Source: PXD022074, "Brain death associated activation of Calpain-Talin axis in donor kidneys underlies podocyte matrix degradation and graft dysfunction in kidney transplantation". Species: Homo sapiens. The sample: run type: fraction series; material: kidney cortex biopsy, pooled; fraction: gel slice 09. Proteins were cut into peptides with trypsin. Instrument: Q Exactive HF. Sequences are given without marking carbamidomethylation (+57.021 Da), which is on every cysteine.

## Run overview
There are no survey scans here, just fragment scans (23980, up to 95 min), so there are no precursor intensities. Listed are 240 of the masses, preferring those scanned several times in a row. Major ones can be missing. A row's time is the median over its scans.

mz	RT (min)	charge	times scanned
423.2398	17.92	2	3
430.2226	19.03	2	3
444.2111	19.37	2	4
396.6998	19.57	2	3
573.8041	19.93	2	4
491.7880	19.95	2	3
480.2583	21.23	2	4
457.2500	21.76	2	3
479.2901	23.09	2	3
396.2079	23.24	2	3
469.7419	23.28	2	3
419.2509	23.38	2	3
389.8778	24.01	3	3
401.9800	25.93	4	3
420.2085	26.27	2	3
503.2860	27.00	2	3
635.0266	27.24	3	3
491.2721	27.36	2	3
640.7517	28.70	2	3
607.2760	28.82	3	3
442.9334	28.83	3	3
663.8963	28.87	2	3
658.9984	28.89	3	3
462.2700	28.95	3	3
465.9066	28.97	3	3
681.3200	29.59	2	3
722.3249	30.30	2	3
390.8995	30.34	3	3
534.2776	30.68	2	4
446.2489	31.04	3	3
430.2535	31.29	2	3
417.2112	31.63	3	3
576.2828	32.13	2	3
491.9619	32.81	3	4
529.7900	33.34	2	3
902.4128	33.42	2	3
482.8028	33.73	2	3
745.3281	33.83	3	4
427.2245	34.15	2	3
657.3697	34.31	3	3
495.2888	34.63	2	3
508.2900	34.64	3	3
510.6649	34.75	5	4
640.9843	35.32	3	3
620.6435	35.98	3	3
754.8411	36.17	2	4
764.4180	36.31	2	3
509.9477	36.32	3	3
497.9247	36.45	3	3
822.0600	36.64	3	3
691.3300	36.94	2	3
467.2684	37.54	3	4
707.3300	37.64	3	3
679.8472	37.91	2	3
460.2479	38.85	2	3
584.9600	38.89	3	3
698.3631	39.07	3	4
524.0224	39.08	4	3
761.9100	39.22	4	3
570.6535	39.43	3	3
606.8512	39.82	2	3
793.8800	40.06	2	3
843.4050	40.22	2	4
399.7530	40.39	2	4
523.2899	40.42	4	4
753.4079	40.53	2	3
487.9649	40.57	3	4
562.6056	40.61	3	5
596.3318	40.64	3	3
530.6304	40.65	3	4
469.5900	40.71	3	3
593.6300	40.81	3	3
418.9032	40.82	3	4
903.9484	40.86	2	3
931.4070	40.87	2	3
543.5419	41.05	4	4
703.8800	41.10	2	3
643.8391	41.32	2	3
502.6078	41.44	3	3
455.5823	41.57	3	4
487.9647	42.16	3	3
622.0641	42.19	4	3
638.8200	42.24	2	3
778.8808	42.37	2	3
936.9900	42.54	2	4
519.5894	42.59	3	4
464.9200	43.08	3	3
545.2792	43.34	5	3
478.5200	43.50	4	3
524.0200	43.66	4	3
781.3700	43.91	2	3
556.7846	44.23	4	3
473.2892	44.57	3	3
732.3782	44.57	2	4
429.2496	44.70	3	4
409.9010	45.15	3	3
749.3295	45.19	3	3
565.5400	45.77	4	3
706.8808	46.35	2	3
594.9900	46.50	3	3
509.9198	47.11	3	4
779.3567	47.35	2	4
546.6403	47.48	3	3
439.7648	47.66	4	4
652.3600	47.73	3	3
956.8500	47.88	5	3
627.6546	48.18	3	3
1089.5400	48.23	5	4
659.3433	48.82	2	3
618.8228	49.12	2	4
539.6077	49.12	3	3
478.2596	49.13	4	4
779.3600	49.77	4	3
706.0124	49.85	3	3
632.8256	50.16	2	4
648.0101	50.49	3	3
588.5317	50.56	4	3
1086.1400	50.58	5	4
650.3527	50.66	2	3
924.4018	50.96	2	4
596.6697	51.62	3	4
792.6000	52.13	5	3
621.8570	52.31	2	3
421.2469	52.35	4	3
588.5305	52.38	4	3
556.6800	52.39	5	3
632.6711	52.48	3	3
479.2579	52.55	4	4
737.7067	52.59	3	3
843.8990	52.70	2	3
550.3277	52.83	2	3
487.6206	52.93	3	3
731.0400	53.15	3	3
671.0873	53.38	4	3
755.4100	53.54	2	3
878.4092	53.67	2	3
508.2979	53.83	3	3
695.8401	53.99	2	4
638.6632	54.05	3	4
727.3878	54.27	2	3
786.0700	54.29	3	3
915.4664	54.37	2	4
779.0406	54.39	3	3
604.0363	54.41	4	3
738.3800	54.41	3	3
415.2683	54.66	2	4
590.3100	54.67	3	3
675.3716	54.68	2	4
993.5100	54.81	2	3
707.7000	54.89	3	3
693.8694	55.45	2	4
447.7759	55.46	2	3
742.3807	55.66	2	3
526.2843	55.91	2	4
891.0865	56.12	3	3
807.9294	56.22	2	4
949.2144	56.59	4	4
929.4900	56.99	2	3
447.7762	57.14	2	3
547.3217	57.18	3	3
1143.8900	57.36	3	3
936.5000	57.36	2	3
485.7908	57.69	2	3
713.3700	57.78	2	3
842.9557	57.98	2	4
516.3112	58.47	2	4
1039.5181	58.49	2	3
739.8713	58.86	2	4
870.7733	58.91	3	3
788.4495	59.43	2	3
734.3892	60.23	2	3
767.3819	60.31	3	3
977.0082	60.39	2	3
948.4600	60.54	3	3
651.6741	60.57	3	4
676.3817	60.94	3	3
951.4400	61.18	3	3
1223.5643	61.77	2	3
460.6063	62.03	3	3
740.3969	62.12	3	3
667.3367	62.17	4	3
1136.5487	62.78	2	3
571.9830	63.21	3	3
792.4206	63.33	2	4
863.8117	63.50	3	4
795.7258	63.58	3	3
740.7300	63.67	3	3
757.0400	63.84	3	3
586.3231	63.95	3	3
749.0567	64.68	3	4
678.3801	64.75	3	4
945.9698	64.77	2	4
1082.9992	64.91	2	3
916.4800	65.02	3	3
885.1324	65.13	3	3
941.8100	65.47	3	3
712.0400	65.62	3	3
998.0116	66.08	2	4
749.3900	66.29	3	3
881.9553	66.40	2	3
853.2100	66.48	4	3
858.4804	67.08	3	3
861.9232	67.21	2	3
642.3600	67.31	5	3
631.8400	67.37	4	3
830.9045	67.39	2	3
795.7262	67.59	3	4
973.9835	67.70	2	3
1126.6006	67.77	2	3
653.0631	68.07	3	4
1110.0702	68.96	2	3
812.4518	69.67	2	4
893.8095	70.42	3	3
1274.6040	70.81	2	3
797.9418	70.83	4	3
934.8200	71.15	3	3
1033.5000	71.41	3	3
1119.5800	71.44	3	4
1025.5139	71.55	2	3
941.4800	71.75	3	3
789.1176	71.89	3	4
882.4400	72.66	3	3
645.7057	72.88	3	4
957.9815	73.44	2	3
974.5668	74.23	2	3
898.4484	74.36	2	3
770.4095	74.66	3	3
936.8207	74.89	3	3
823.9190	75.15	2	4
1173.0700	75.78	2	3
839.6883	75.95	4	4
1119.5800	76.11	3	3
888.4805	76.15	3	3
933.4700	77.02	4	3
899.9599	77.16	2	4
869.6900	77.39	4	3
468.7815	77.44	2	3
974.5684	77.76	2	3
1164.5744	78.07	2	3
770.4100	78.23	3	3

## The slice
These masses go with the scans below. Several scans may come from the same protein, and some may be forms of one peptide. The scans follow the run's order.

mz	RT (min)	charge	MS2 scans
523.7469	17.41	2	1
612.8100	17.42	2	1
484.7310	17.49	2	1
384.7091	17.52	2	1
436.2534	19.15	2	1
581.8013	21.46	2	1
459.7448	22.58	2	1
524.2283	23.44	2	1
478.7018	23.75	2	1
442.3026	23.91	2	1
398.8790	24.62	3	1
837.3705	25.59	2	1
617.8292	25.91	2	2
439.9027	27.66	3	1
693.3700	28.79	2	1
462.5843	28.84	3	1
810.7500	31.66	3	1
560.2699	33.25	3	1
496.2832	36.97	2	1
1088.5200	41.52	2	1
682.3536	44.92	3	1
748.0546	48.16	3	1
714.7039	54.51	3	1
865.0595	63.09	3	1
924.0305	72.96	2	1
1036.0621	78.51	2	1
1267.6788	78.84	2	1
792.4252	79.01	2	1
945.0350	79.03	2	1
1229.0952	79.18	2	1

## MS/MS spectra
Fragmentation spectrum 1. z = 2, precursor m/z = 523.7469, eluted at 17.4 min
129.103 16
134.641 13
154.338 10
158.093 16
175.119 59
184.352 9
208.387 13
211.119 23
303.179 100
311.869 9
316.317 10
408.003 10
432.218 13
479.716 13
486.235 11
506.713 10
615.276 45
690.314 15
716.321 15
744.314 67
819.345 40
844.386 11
Interpretation: AREEEEQR
Confidence in the match: 99%
Matched peaks:
129.103 16 unassigned
134.641 13 unassigned
154.338 10 unassigned
158.093 16 y1-NH3
175.119 59 y1
184.352 9 unassigned
208.387 13 unassigned
211.119 23 b2-NH3
303.179 100 y2
311.869 9 unassigned
316.317 10 unassigned
408.003 10 unassigned
432.218 13 y3
479.716 13 y7-NH3++
486.235 11 b4
506.713 10 unassigned
615.276 45 b5
690.314 15 y5
716.321 15 a6
744.314 67 b6
819.345 40 y6
844.386 11 unassigned

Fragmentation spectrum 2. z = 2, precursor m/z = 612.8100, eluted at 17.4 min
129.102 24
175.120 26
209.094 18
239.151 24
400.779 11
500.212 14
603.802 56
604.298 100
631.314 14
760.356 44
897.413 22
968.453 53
Interpretation: QKAHEEANAAR
Confidence in the match: 99%
Matched peaks:
129.102 24 unassigned
175.120 26 y1
209.094 18 unassigned
239.151 24 b2-H2O
400.779 11 unassigned
500.212 14 unassigned
603.802 56 precursor-H2O++
604.298 100 precursor-NH3++
631.314 14 y6
760.356 44 y7
897.413 22 y8
968.453 53 y9

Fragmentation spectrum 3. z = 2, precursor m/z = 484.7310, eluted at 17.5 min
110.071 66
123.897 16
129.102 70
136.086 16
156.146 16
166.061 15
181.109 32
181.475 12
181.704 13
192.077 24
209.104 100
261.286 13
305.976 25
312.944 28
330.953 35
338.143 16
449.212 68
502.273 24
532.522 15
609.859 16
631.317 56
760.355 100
Interpretation: AHEEANAAR
Confidence in the match: 99%
Matched peaks:
110.071 66 imm H
123.897 16 unassigned
129.102 70 unassigned
136.086 16 unassigned
156.146 16 unassigned
166.061 15 unassigned
181.109 32 a2
181.475 12 unassigned
181.704 13 unassigned
192.077 24 unassigned
209.104 100 b2
261.286 13 unassigned
305.976 25 unassigned
312.944 28 unassigned
330.953 35 unassigned
338.143 16 b3
449.212 68 y8++
502.273 24 y5
532.522 15 unassigned
609.859 16 unassigned
631.317 56 y6
760.355 100 y7

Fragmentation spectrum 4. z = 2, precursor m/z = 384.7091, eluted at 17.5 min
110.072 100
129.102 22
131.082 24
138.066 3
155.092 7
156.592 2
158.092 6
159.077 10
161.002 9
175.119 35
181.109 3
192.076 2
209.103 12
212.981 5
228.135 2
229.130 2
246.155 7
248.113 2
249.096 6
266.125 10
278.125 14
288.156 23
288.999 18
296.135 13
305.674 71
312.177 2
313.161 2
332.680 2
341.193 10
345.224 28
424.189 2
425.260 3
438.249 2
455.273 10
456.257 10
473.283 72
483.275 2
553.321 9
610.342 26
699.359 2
Interpretation: SAHQVAR
Confidence in the match: 99%
Matched peaks:
110.072 100 imm H
129.102 22 unassigned
131.082 24 a2
138.066 3 unassigned
155.092 7 unassigned
156.592 2 unassigned
158.092 6 y1-NH3
159.077 10 b2
161.002 9 unassigned
175.119 35 y1
181.109 3 AH-CO internal
192.076 2 unassigned
209.103 12 AH internal
212.981 5 unassigned
228.135 2 QV internal
229.130 2 y2-NH3
246.155 7 y2
248.113 2 unassigned
249.096 6 unassigned
266.125 10 HQ internal
278.125 14 b3-H2O
288.156 23 unassigned
288.999 18 unassigned
296.135 13 b3
305.674 71 y5++
312.177 2 unassigned
313.161 2 unassigned
332.680 2 y6-NH3++
341.193 10 y6++
345.224 28 y3
424.189 2 b4
425.260 3 unassigned
438.249 2 unassigned
455.273 10 y4-H2O
456.257 10 y4-NH3
473.283 72 y4
483.275 2 unassigned
553.321 9 unassigned
610.342 26 y5
699.359 2 unassigned

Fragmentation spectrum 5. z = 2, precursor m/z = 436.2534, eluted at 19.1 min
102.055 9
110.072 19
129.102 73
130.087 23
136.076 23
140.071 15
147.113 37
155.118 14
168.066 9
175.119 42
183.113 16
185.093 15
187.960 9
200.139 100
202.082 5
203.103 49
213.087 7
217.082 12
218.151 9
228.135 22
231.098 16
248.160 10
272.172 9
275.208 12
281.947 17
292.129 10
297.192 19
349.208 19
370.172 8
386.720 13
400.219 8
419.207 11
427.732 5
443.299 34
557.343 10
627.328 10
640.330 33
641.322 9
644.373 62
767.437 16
Interpretation: NLSNPAKK
Confidence in the match: 99%
Matched peaks:
102.055 9 unassigned
110.072 19 unassigned
129.102 73 y1-H2O
130.087 23 y1-NH3
136.076 23 unassigned
140.071 15 unassigned
147.113 37 y1
155.118 14 unassigned
168.066 9 unassigned
175.119 42 unassigned
183.113 16 unassigned
185.093 15 unassigned
187.960 9 unassigned
200.139 100 a2
202.082 5 unassigned
203.103 49 unassigned
213.087 7 unassigned
217.082 12 unassigned
218.151 9 unassigned
228.135 22 b2
231.098 16 unassigned
248.160 10 unassigned
272.172 9 unassigned
275.208 12 y2
281.947 17 unassigned
292.129 10 unassigned
297.192 19 PAK internal
349.208 19 unassigned
370.172 8 SNPA internal
386.720 13 unassigned
400.219 8 unassigned
419.207 11 unassigned
427.732 5 unassigned
443.299 34 y4
557.343 10 y5
627.328 10 unassigned
640.330 33 unassigned
641.322 9 unassigned
644.373 62 y6
767.437 16 unassigned

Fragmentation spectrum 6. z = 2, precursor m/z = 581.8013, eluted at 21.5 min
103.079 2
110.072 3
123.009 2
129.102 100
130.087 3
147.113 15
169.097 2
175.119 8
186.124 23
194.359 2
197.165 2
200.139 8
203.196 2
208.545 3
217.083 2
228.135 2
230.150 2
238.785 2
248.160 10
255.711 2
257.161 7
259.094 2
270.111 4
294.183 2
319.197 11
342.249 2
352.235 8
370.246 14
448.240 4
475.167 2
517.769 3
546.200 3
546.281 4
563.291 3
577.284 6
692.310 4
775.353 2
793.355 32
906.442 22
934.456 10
Interpretation: AGKITDEEATK
Confidence in the match: 99%
Matched peaks:
103.079 2 unassigned
110.072 3 unassigned
123.009 2 unassigned
129.102 100 y1-H2O
130.087 3 y1-NH3
147.113 15 y1
169.097 2 unassigned
175.119 8 unassigned
186.124 23 GK internal
194.359 2 unassigned
197.165 2 unassigned
200.139 8 unassigned
203.196 2 unassigned
208.545 3 unassigned
217.083 2 TD internal
228.135 2 unassigned
230.150 2 y2-H2O
238.785 2 unassigned
248.160 10 y2
255.711 2 unassigned
257.161 7 b3
259.094 2 EE internal
270.111 4 unassigned
294.183 2 unassigned
319.197 11 y3
342.249 2 a4
352.235 8 b4-H2O
370.246 14 b4
448.240 4 y4
475.167 2 TDEE internal
517.769 3 y9++
546.200 3 unassigned
546.281 4 y10++
563.291 3 unassigned
577.284 6 y5
692.310 4 y6
775.353 2 y7-H2O
793.355 32 y7
906.442 22 y8
934.456 10 unassigned

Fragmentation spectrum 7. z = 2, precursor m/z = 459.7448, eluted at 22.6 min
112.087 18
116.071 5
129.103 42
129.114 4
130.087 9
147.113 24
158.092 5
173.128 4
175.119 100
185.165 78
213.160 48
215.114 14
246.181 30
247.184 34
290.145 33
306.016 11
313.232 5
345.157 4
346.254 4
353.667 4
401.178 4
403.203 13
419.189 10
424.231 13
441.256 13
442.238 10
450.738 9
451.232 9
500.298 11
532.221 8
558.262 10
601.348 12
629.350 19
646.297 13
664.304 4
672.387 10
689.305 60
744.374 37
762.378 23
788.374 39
Interpretation: IVMREDR
Confidence in the match: 95%
Matched peaks:
112.087 18 imm R-NH3
116.071 5 unassigned
129.103 42 unassigned
129.114 4 imm R
130.087 9 unassigned
147.113 24 unassigned
158.092 5 y1-NH3
173.128 4 unassigned
175.119 100 y1
185.165 78 a2
213.160 48 b2
215.114 14 unassigned
246.181 30 unassigned
247.184 34 unassigned
290.145 33 y2
306.016 11 unassigned
313.232 5 unassigned
345.157 4 y5-NH3++
346.254 4 unassigned
353.667 4 y5++
401.178 4 y3-H2O
403.203 13 y6++
419.189 10 y3
424.231 13 unassigned
441.256 13 unassigned
442.238 10 unassigned
450.738 9 precursor-H2O++
451.232 9 precursor-NH3++
500.298 11 b4
532.221 8 MRED internal
558.262 10 y4-NH3
601.348 12 a5
629.350 19 b5
646.297 13 unassigned
664.304 4 unassigned
672.387 10 unassigned
689.305 60 y5-NH3
744.374 37 b6
762.378 23 unassigned
788.374 39 y6-NH3

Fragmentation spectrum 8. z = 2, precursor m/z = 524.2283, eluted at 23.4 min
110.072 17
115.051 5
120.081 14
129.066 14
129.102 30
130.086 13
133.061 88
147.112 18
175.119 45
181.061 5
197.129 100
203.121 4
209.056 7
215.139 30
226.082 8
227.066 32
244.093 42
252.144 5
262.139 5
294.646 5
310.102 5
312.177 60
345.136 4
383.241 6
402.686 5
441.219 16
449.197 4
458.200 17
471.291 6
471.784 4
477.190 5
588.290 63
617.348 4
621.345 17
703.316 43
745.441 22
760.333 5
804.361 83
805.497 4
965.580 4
Interpretation: DQTDFEHR
Confidence in the match: 99%
Matched peaks:
110.072 17 imm H
115.051 5 unassigned
120.081 14 imm F
129.066 14 unassigned
129.102 30 unassigned
130.086 13 unassigned
133.061 88 unassigned
147.112 18 unassigned
175.119 45 y1
181.061 5 unassigned
197.129 100 unassigned
203.121 4 unassigned
209.056 7 unassigned
215.139 30 unassigned
226.082 8 b2-H2O
227.066 32 b2-NH3
244.093 42 b2
252.144 5 unassigned
262.139 5 unassigned
294.646 5 y4++
310.102 5 unassigned
312.177 60 y2
345.136 4 b3
383.241 6 unassigned
402.686 5 y6++
441.219 16 y3
449.197 4 unassigned
458.200 17 y7-NH3++
471.291 6 unassigned
471.784 4 unassigned
477.190 5 unassigned
588.290 63 y4
617.348 4 unassigned
621.345 17 unassigned
703.316 43 y5
745.441 22 unassigned
760.333 5 unassigned
804.361 83 y6
805.497 4 unassigned
965.580 4 unassigned

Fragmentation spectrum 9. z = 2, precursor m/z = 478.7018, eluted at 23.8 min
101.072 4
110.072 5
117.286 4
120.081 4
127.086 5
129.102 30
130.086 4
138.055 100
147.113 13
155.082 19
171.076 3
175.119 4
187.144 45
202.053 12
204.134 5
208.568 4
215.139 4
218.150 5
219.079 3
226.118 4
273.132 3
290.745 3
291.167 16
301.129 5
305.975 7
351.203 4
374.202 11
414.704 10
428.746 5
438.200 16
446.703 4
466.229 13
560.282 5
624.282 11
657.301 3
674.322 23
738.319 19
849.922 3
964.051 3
Interpretation: AM(+15.99)NWM(+15.99)SGK
Confidence in the match: 99%
Matched peaks:
101.072 4 unassigned
110.072 5 unassigned
117.286 4 unassigned
120.081 4 unassigned
127.086 5 unassigned
129.102 30 y1-H2O
130.086 4 y1-NH3
138.055 100 unassigned
147.113 13 y1
155.082 19 b2-CH4SO
171.076 3 unassigned
175.119 4 unassigned
187.144 45 unassigned
202.053 12 unassigned
204.134 5 y2
208.568 4 unassigned
215.139 4 unassigned
218.150 5 unassigned
219.079 3 b2
226.118 4 unassigned
273.132 3 unassigned
290.745 3 unassigned
291.167 16 y3
301.129 5 unassigned
305.975 7 unassigned
351.203 4 unassigned
374.202 11 y4-CH4SO
414.704 10 unassigned
428.746 5 unassigned
438.200 16 y4
446.703 4 precursor-CH4SO++
466.229 13 unassigned
560.282 5 y5-CH4SO
624.282 11 y5
657.301 3 unassigned
674.322 23 y6-CH4SO
738.319 19 y6
849.922 3 unassigned
964.051 3 unassigned

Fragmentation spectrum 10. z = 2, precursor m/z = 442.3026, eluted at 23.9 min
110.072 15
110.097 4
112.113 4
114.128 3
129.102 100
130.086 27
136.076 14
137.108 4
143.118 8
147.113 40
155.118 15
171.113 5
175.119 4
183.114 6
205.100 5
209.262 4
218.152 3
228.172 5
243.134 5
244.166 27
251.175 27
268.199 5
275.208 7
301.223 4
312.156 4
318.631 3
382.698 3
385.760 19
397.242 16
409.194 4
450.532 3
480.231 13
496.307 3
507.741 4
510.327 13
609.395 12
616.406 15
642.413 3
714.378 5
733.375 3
Interpretation: (+26.02)-IKEIVKK
Confidence in the match: 85%
Matched peaks:
110.072 15 unassigned
110.097 4 unassigned
112.113 4 a1
114.128 3 unassigned
129.102 100 y1-H2O
130.086 27 y1-NH3
136.076 14 unassigned
137.108 4 unassigned
143.118 8 unassigned
147.113 40 y1
155.118 15 unassigned
171.113 5 unassigned
175.119 4 unassigned
183.114 6 unassigned
205.100 5 unassigned
209.262 4 unassigned
218.152 3 unassigned
228.172 5 unassigned
243.134 5 unassigned
244.166 27 unassigned
251.175 27 b2-NH3
268.199 5 b2
275.208 7 y2
301.223 4 unassigned
312.156 4 unassigned
318.631 3 unassigned
382.698 3 unassigned
385.760 19 unassigned
397.242 16 b3
409.194 4 unassigned
450.532 3 unassigned
480.231 13 unassigned
496.307 3 unassigned
507.741 4 unassigned
510.327 13 b4
609.395 12 b5
616.406 15 y5
642.413 3 unassigned
714.378 5 unassigned
733.375 3 unassigned

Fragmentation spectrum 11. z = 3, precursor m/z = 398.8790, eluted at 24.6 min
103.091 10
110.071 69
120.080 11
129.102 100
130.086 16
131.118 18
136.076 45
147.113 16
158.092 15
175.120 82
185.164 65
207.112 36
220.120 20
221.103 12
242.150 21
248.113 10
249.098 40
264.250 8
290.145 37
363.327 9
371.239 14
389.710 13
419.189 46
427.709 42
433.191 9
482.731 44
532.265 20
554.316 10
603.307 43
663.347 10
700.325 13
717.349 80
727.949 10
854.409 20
Interpretation: VIQHNALEDR
Confidence in the match: 99%
Matched peaks:
103.091 10 unassigned
110.071 69 imm H
120.080 11 unassigned
129.102 100 unassigned
130.086 16 unassigned
131.118 18 unassigned
136.076 45 unassigned
147.113 16 unassigned
158.092 15 y1-NH3
175.120 82 y1
185.164 65 a2
207.112 36 unassigned
220.120 20 unassigned
221.103 12 unassigned
242.150 21 IQ internal
248.113 10 unassigned
249.098 40 unassigned
264.250 8 unassigned
290.145 37 y2
363.327 9 unassigned
371.239 14 unassigned
389.710 13 unassigned
419.189 46 y3
427.709 42 y7++
433.191 9 unassigned
482.731 44 y8-H2O++
532.265 20 y4
554.316 10 unassigned
603.307 43 y5
663.347 10 b6
700.325 13 y6-NH3
717.349 80 y6
727.949 10 unassigned
854.409 20 y7

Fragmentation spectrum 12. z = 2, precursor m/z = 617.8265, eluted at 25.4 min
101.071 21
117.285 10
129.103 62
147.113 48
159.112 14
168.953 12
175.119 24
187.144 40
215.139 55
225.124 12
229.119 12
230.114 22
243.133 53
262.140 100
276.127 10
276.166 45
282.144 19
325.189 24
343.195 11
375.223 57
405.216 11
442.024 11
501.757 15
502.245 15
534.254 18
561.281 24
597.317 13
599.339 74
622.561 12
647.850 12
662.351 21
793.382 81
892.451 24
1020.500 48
Interpretation: LTQVMKEETR
Confidence in the match: 99%
Matched peaks:
101.071 21 imm Q
117.285 10 unassigned
129.103 62 unassigned
147.113 48 unassigned
159.112 14 unassigned
168.953 12 unassigned
175.119 24 y1
187.144 40 a2
215.139 55 b2
225.124 12 unassigned
229.119 12 unassigned
230.114 22 TQ internal
243.133 53 unassigned
262.140 100 unassigned
276.127 10 unassigned
276.166 45 y2
282.144 19 unassigned
325.189 24 b3-H2O
343.195 11 b3
375.223 57 unassigned
405.216 11 y3
442.024 11 unassigned
501.757 15 y8-H2O++
502.245 15 y8-NH3++
534.254 18 y4
561.281 24 y9++
597.317 13 unassigned
599.339 74 unassigned
622.561 12 unassigned
647.850 12 unassigned
662.351 21 y5
793.382 81 y6
892.451 24 y7
1020.500 48 y8

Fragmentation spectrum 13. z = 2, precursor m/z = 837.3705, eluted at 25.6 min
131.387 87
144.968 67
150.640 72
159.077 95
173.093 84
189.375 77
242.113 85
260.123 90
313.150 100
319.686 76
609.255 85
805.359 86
Interpretation: SATADQEFSKEDM(+15.99)AK
Confidence in the match: 60%
Matched peaks:
131.387 87 unassigned
144.968 67 unassigned
150.640 72 unassigned
159.077 95 b2
173.093 84 AT internal
189.375 77 unassigned
242.113 85 b3-H2O
260.123 90 b3
313.150 100 b4-H2O
319.686 76 unassigned
609.255 85 y5
805.359 86 unassigned

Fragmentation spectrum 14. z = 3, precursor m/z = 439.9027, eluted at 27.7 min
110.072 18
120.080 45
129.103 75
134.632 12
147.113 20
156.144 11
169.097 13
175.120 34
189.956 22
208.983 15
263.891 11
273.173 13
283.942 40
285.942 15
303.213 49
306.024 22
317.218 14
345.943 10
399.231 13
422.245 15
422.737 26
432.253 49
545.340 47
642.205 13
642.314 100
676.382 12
Interpretation: RIEQDMLEKR
Confidence in the match: 99%
Matched peaks:
110.072 18 unassigned
120.080 45 unassigned
129.103 75 unassigned
134.632 12 unassigned
147.113 20 unassigned
156.144 11 unassigned
169.097 13 unassigned
175.120 34 y1
189.956 22 unassigned
208.983 15 unassigned
263.891 11 unassigned
273.173 13 y4++
283.942 40 unassigned
285.942 15 unassigned
303.213 49 y2
306.024 22 unassigned
317.218 14 unassigned
345.943 10 unassigned
399.231 13 b3
422.245 15 unassigned
422.737 26 unassigned
432.253 49 y3
545.340 47 y4
642.205 13 unassigned
642.314 100 b5
676.382 12 y5

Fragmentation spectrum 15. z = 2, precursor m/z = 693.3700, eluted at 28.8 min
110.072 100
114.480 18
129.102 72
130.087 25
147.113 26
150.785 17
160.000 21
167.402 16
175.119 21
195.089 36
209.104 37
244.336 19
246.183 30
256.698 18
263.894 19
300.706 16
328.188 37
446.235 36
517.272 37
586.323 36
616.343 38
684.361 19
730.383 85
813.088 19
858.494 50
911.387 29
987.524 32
Interpretation: VDLAEKNVASPSR
Confidence in the match: 99%
Matched peaks:
110.072 100 unassigned
114.480 18 unassigned
129.102 72 unassigned
130.087 25 unassigned
147.113 26 unassigned
150.785 17 unassigned
160.000 21 unassigned
167.402 16 unassigned
175.119 21 y1
195.089 36 unassigned
209.104 37 unassigned
244.336 19 unassigned
246.183 30 unassigned
256.698 18 unassigned
263.894 19 unassigned
300.706 16 unassigned
328.188 37 b3
446.235 36 y4
517.272 37 y5
586.323 36 y11++
616.343 38 y6
684.361 19 precursor-H2O++
730.383 85 y7
813.088 19 unassigned
858.494 50 y8
911.387 29 unassigned
987.524 32 y9

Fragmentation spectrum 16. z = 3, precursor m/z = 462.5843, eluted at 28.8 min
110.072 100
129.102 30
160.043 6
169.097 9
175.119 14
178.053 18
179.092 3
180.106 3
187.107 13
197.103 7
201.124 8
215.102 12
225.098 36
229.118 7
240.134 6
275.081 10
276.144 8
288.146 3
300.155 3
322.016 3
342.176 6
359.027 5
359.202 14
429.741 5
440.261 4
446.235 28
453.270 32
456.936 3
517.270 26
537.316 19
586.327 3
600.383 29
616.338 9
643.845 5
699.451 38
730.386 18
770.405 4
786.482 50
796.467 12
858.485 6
The same neutral mass as scan 15, at another charge and at about the same time. Shared peaks include scan 15's y1, y4, y5, y6, y7, y8 and y11++.
Interpretation: VDLAEKNVASPSR
Confidence in the match: 99%
Matched peaks:
110.072 100 unassigned
129.102 30 unassigned
160.043 6 unassigned
169.097 9 unassigned
175.119 14 y1
178.053 18 unassigned
179.092 3 unassigned
180.106 3 y3++
187.107 13 a2
197.103 7 unassigned
201.124 8 unassigned
215.102 12 b2
225.098 36 unassigned
229.118 7 unassigned
240.134 6 unassigned
275.081 10 unassigned
276.144 8 unassigned
288.146 3 unassigned
300.155 3 y6-NH3++
322.016 3 unassigned
342.176 6 y3-NH3
359.027 5 unassigned
359.202 14 y3
429.741 5 y8++
440.261 4 unassigned
446.235 28 y4
453.270 32 unassigned
456.936 3 unassigned
517.270 26 y5
537.316 19 unassigned
586.327 3 y11++
600.383 29 unassigned
616.338 9 y6
643.845 5 y12++
699.451 38 unassigned
730.386 18 y7
770.405 4 b7
786.482 50 unassigned
796.467 12 unassigned
858.485 6 y8

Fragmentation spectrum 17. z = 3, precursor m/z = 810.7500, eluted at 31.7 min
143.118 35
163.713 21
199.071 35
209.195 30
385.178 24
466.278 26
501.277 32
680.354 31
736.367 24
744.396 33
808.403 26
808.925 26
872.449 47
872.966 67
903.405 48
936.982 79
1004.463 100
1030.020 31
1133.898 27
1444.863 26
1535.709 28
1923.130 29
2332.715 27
Interpretation: unassigned

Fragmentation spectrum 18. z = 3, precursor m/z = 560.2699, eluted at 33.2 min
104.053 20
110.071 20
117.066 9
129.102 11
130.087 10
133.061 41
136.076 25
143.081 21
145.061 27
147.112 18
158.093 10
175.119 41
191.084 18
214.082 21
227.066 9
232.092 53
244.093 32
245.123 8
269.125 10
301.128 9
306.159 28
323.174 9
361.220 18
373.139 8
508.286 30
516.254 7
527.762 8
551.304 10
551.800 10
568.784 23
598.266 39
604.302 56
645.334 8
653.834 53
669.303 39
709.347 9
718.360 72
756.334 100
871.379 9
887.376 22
Interpretation: DQEVAGRDYHFVSR
Confidence in the match: 99%
Matched peaks:
104.053 20 unassigned
110.071 20 imm H
117.066 9 unassigned
129.102 11 unassigned
130.087 10 unassigned
133.061 41 unassigned
136.076 25 imm Y
143.081 21 unassigned
145.061 27 unassigned
147.112 18 unassigned
158.093 10 y1-NH3
175.119 41 y1
191.084 18 unassigned
214.082 21 unassigned
227.066 9 b2-NH3
232.092 53 unassigned
244.093 32 b2
245.123 8 y2-NH3
269.125 10 unassigned
301.128 9 YH internal
306.159 28 unassigned
323.174 9 y5++
361.220 18 y3
373.139 8 b3
508.286 30 y4
516.254 7 unassigned
527.762 8 unassigned
551.304 10 unassigned
551.800 10 unassigned
568.784 23 y9++
598.266 39 unassigned
604.302 56 y10++
645.334 8 y11-NH3++
653.834 53 y11++
669.303 39 unassigned
709.347 9 y12-H2O++
718.360 72 y12++
756.334 100 unassigned
871.379 9 b8
887.376 22 unassigned

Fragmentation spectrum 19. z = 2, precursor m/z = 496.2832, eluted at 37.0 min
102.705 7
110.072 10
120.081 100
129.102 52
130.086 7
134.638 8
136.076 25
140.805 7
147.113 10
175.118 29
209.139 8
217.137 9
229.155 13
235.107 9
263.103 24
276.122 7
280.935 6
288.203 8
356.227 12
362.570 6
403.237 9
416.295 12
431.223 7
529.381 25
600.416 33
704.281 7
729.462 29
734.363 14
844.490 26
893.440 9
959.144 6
Interpretation: FDEALKLR
Confidence in the match: 99%
Matched peaks:
102.705 7 unassigned
110.072 10 unassigned
120.081 100 imm F
129.102 52 unassigned
130.086 7 unassigned
134.638 8 unassigned
136.076 25 unassigned
140.805 7 unassigned
147.113 10 unassigned
175.118 29 y1
209.139 8 unassigned
217.137 9 unassigned
229.155 13 unassigned
235.107 9 a2
263.103 24 b2
276.122 7 unassigned
280.935 6 unassigned
288.203 8 y2
356.227 12 y6-H2O++
362.570 6 unassigned
403.237 9 unassigned
416.295 12 y3
431.223 7 unassigned
529.381 25 y4
600.416 33 y5
704.281 7 unassigned
729.462 29 y6
734.363 14 unassigned
844.490 26 y7
893.440 9 unassigned
959.144 6 unassigned

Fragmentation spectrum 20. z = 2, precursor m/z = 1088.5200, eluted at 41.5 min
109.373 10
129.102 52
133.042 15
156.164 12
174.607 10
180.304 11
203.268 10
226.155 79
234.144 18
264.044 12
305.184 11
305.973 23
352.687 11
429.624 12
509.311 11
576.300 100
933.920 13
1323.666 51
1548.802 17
Interpretation: unassigned

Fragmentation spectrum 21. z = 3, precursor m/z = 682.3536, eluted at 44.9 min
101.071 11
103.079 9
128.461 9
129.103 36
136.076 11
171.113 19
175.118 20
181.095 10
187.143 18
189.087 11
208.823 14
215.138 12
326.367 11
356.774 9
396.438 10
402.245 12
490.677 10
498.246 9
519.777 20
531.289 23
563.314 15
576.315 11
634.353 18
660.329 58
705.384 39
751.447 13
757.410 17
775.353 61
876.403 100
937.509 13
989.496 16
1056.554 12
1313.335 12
Interpretation: LGIEKTDPTTLTDEEINR
Confidence in the match: 99%
Matched peaks:
101.071 11 unassigned
103.079 9 unassigned
128.461 9 unassigned
129.103 36 unassigned
136.076 11 unassigned
171.113 19 b2
175.118 20 y1
181.095 10 unassigned
187.143 18 TL-CO internal
189.087 11 unassigned
208.823 14 unassigned
215.138 12 TL internal
326.367 11 unassigned
356.774 9 unassigned
396.438 10 unassigned
402.245 12 y3
490.677 10 unassigned
498.246 9 unassigned
519.777 20 b10-H2O++
531.289 23 y4
563.314 15 unassigned
576.315 11 b11-H2O++
634.353 18 unassigned
660.329 58 y5
705.384 39 unassigned
751.447 13 unassigned
757.410 17 b7
775.353 61 y6
876.403 100 y7
937.509 13 unassigned
989.496 16 y8
1056.554 12 b10
1313.335 12 unassigned

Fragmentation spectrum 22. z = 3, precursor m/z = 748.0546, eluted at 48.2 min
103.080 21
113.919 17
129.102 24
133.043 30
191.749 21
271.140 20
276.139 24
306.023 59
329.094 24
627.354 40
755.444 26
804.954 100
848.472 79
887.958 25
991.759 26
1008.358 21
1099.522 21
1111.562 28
Interpretation: EGCTVSPETISLNVKGPGLQR
Confidence in the match: 60%
Matched peaks:
103.080 21 unassigned
113.919 17 unassigned
129.102 24 unassigned
133.043 30 imm C(cam)
191.749 21 unassigned
271.140 20 unassigned
276.139 24 unassigned
306.023 59 unassigned
329.094 24 b3-H2O
627.354 40 y6
755.444 26 y7
804.954 100 y15++
848.472 79 y16++
887.958 25 unassigned
991.759 26 unassigned
1008.358 21 unassigned
1099.522 21 unassigned
1111.562 28 unassigned

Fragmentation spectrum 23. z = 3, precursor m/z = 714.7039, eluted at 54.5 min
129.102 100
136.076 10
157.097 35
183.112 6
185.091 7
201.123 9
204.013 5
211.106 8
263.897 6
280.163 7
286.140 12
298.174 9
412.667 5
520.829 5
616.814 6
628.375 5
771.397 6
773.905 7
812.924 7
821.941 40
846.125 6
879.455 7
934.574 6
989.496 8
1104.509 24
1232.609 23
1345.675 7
Interpretation: GVEVDPSLIKDTWHQVYR
Confidence in the match: 90%
Matched peaks:
129.102 100 a2
136.076 10 imm Y
157.097 35 b2
183.112 6 SL-H2O internal
185.091 7 PS internal
201.123 9 SL internal
204.013 5 unassigned
211.106 8 unassigned
263.897 6 unassigned
280.163 7 PSL-H2O internal
286.140 12 b3
298.174 9 PSL internal
412.667 5 unassigned
520.829 5 unassigned
616.814 6 y9++
628.375 5 unassigned
771.397 6 unassigned
773.905 7 unassigned
812.924 7 y13-H2O++
821.941 40 y13++
846.125 6 unassigned
879.455 7 y14++
934.574 6 unassigned
989.496 8 y7
1104.509 24 y8
1232.609 23 y9
1345.675 7 unassigned

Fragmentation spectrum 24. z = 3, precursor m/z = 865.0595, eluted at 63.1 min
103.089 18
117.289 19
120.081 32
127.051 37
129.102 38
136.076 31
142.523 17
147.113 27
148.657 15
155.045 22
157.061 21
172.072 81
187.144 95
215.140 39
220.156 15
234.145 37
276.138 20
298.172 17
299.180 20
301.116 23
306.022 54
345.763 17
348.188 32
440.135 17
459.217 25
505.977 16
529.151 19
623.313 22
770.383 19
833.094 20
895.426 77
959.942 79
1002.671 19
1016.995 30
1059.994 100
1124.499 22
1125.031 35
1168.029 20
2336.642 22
Interpretation: GNSSESIEAIREYEEEFFQNSK
Confidence in the match: 90%
Matched peaks:
103.089 18 unassigned
117.289 19 unassigned
120.081 32 imm F
127.051 37 unassigned
129.102 38 y1-H2O
136.076 31 imm Y
142.523 17 unassigned
147.113 27 y1
148.657 15 unassigned
155.045 22 b2-NH3
157.061 21 unassigned
172.072 81 b2
187.144 95 unassigned
215.140 39 unassigned
220.156 15 unassigned
234.145 37 y2
276.138 20 unassigned
298.172 17 unassigned
299.180 20 unassigned
301.116 23 unassigned
306.022 54 unassigned
345.763 17 unassigned
348.188 32 y3
440.135 17 unassigned
459.217 25 y4-NH3
505.977 16 unassigned
529.151 19 unassigned
623.313 22 y5
770.383 19 y6
833.094 20 unassigned
895.426 77 y14++
959.942 79 y15++
1002.671 19 unassigned
1016.995 30 unassigned
1059.994 100 y17++
1124.499 22 unassigned
1125.031 35 unassigned
1168.029 20 y19++
2336.642 22 unassigned

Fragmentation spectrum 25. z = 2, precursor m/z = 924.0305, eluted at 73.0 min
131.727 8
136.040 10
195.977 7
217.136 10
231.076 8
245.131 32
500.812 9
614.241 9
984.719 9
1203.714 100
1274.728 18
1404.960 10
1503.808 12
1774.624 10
Interpretation: LMVTGAAPVSATVLTFLR
Confidence in the match: 60%
Matched peaks:
131.727 8 unassigned
136.040 10 unassigned
195.977 7 unassigned
217.136 10 a2
231.076 8 unassigned
245.131 32 b2
500.812 9 unassigned
614.241 9 unassigned
984.719 9 unassigned
1203.714 100 y11
1274.728 18 y12
1404.960 10 unassigned
1503.808 12 unassigned
1774.624 10 unassigned

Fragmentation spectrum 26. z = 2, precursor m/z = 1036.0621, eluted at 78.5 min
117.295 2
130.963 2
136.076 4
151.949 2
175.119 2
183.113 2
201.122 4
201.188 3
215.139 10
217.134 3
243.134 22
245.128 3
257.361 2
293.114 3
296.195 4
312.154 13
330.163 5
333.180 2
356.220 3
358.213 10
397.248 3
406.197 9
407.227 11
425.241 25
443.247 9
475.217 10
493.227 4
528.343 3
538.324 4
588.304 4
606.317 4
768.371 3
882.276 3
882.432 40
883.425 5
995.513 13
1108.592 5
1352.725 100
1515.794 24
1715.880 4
Interpretation: ELISLYPFLLPTSSSFTR
Confidence in the match: 99%
Matched peaks:
117.295 2 unassigned
130.963 2 unassigned
136.076 4 imm Y
151.949 2 unassigned
175.119 2 y1
183.113 2 IS-H2O internal
201.122 4 IS internal
201.188 3 unassigned
215.139 10 a2
217.134 3 PF-CO internal
243.134 22 b2
245.128 3 PF internal
257.361 2 unassigned
293.114 3 unassigned
296.195 4 unassigned
312.154 13 unassigned
330.163 5 unassigned
333.180 2 unassigned
356.220 3 b3
358.213 10 PFL internal
397.248 3 unassigned
406.197 9 unassigned
407.227 11 unassigned
425.241 25 b4-H2O
443.247 9 b4
475.217 10 unassigned
493.227 4 unassigned
528.343 3 unassigned
538.324 4 b5-H2O
588.304 4 unassigned
606.317 4 unassigned
768.371 3 unassigned
882.276 3 unassigned
882.432 40 y8
883.425 5 unassigned
995.513 13 y9
1108.592 5 y10
1352.725 100 y12
1515.794 24 y13
1715.880 4 y15

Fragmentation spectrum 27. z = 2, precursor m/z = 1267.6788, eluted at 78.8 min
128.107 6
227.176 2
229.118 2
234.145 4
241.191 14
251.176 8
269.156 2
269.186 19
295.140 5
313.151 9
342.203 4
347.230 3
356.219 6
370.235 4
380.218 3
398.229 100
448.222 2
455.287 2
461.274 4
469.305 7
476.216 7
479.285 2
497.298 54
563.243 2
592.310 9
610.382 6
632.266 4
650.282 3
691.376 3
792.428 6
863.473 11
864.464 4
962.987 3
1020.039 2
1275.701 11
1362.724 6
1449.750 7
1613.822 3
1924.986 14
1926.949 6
Interpretation: (+42.01)-LLEVIPSQYSSPTTIATVMNLSK
Confidence in the match: 90%
Matched peaks:
128.107 6 a1
227.176 2 unassigned
229.118 2 EV internal
234.145 4 y2
241.191 14 a2
251.176 8 b2-H2O
269.156 2 unassigned
269.186 19 b2
295.140 5 PSQ-H2O internal
313.151 9 PSQ internal
342.203 4 LEV internal
347.230 3 y3
356.219 6 unassigned
370.235 4 a3
380.218 3 b3-H2O
398.229 100 b3
448.222 2 unassigned
455.287 2 LEVI internal
461.274 4 y4
469.305 7 a4
476.216 7 PSQY internal
479.285 2 b4-H2O
497.298 54 b4
563.243 2 PSQYS internal
592.310 9 y5
610.382 6 b5
632.266 4 unassigned
650.282 3 PSQYSS internal
691.376 3 y6
792.428 6 y7
863.473 11 y8
864.464 4 unassigned
962.987 3 y18++
1020.039 2 unassigned
1275.701 11 y12
1362.724 6 y13
1449.750 7 y14
1613.822 3 unassigned
1924.986 14 y18
1926.949 6 unassigned

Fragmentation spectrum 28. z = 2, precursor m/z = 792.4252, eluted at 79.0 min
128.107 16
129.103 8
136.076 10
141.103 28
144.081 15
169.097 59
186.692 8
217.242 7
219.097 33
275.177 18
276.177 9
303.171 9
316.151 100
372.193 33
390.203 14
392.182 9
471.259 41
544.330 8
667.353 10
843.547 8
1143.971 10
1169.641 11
Interpretation: (+42.01)-LFSVIFKYEVPAE
Confidence in the match: 40%
Matched peaks:
128.107 16 a1
129.103 8 unassigned
136.076 10 imm Y
141.103 28 PA-CO internal
144.081 15 unassigned
169.097 59 PA internal
186.692 8 unassigned
217.242 7 unassigned
219.097 33 y2
275.177 18 a2
276.177 9 unassigned
303.171 9 b2
316.151 100 y3
372.193 33 b3-H2O
390.203 14 b3
392.182 9 YEV internal
471.259 41 b4-H2O
544.330 8 unassigned
667.353 10 unassigned
843.547 8 unassigned
1143.971 10 unassigned
1169.641 11 unassigned

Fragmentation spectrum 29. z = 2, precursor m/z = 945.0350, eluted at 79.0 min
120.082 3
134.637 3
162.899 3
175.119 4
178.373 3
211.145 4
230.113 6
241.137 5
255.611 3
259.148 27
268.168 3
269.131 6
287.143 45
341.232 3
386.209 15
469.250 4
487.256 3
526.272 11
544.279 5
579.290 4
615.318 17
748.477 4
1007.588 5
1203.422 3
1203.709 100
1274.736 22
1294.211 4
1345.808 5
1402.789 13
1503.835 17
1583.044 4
Interpretation: (+26.02)-LM(+15.99)VTGAAPVSATVLTFLR
Confidence in the match: 90%
Matched peaks:
120.082 3 imm F
134.637 3 unassigned
162.899 3 unassigned
175.119 4 y1
178.373 3 unassigned
211.145 4 unassigned
230.113 6 TGA internal
241.137 5 unassigned
255.611 3 unassigned
259.148 27 a2
268.168 3 APV internal
269.131 6 b2-H2O
287.143 45 b2
341.232 3 unassigned
386.209 15 b3
469.250 4 b4-H2O
487.256 3 b4
526.272 11 b5-H2O
544.279 5 b5
579.290 4 unassigned
615.318 17 b6
748.477 4 y6
1007.588 5 y9
1203.422 3 unassigned
1203.709 100 y11
1274.736 22 y12
1294.211 4 unassigned
1345.808 5 y13
1402.789 13 y14
1503.835 17 y15
1583.044 4 unassigned

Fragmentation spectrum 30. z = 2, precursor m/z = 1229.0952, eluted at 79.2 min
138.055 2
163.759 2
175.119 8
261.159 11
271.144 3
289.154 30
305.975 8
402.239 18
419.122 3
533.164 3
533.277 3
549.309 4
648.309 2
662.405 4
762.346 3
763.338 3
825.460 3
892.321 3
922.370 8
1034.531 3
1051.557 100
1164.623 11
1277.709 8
Interpretation: (+42.01)-VFIMDNCEELIPEYLNFIR
Confidence in the match: 90%
Matched peaks:
138.055 2 unassigned
163.759 2 unassigned
175.119 8 y1
261.159 11 a2
271.144 3 b2-H2O
289.154 30 b2
305.975 8 unassigned
402.239 18 b3
419.122 3 CEE internal
533.164 3 NCEE internal
533.277 3 b4
549.309 4 y4
648.309 2 b5
662.405 4 y5
762.346 3 b6
763.338 3 unassigned
825.460 3 y6
892.321 3 unassigned
922.370 8 b7
1034.531 3 y8-NH3
1051.557 100 y8
1164.623 11 y9
1277.709 8 y10

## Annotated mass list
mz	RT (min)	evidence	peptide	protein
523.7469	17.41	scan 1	AREEEEQR	NEXN
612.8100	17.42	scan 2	QKAHEEANAAR	PRPF3
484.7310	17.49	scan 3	AHEEANAAR	PRPF3
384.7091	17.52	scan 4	SAHQVAR	PKM
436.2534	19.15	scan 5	NLSNPAKK	PRPF3
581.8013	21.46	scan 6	AGKITDEEATK	PFKM
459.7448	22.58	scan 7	IVMREDR	F13A1
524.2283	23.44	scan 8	DQTDFEHR	PFKM
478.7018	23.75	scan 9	AM(+15.99)NWM(+15.99)SGK	PFKM
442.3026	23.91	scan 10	(+26.02)-IKEIVKK	HSP90AA1 (or a close relative)
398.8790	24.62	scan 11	VIQHNALEDR	OPA1
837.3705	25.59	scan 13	SATADQEFSKEDM(+15.99)AK (uncertain)	PANK4, if the peptide is right
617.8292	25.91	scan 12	LTQVMKEETR	RINT1
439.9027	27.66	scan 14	RIEQDMLEKR	NEXN
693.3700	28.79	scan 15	VDLAEKNVASPSR	OPA1
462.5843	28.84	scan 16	VDLAEKNVASPSR	OPA1
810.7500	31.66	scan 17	unassigned	-
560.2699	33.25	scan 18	DQEVAGRDYHFVSR	PALS1
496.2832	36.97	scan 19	FDEALKLR	PFKM
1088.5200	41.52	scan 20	unassigned	-
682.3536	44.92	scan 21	LGIEKTDPTTLTDEEINR	MTHFD1
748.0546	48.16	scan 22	EGCTVSPETISLNVKGPGLQR (uncertain)	OPA1, if the peptide is right
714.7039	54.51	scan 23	GVEVDPSLIKDTWHQVYR	OPA1
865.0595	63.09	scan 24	GNSSESIEAIREYEEEFFQNSK	OPA1
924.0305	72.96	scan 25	LMVTGAAPVSATVLTFLR (uncertain)	ACSL1, if the peptide is right
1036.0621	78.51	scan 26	ELISLYPFLLPTSSSFTR	TGFBRAP1
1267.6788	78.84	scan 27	(+42.01)-LLEVIPSQYSSPTTIATVMNLSK	EHHADH
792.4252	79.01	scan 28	(+42.01)-LFSVIFKYEVPAE (only a guess)	PANK4, if the peptide is right
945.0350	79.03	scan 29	(+26.02)-LM(+15.99)VTGAAPVSATVLTFLR	ACSL1
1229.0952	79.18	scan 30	(+42.01)-VFIMDNCEELIPEYLNFIR	HSP90AA1

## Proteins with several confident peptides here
- Scans 1 and 14: 2 peptides of Nexilin (NEXN, Q0ZGT2). These scans cover residues 128-137 and 523-530 of its 675 residues.
- Scans 2, 3 and 5: 3 peptides of U4/U6 small nuclear ribonucleoprotein Prp3 (PRPF3, O43395). These scans cover residues 508-518 and 550-557 of its 683 residues.
- Scans 6, 8, 9 and 19: 4 peptides of ATP-dependent 6-phosphofructokinase, muscle type (PFKM, P08237). These scans cover residues 142-152, 367-374, 683-690 and 728-735 of its 780 residues.
- Scans 10 and 30: 2 peptides of Heat shock protein HSP 90-alpha (HSP90AA1, P07900). These scans cover residues 203-209 and 368-386 of its 732 residues. 1 of the peptides could also come from a close relative.
- Scans 11, 15, 16, 23 and 24: 4 peptides of Dynamin-like GTPase OPA1, mitochondrial (OPA1, O60313). These scans cover residues 469-481, 506-527, 724-733 and 825-842 of its 960 residues. Scan 22 may belong here too.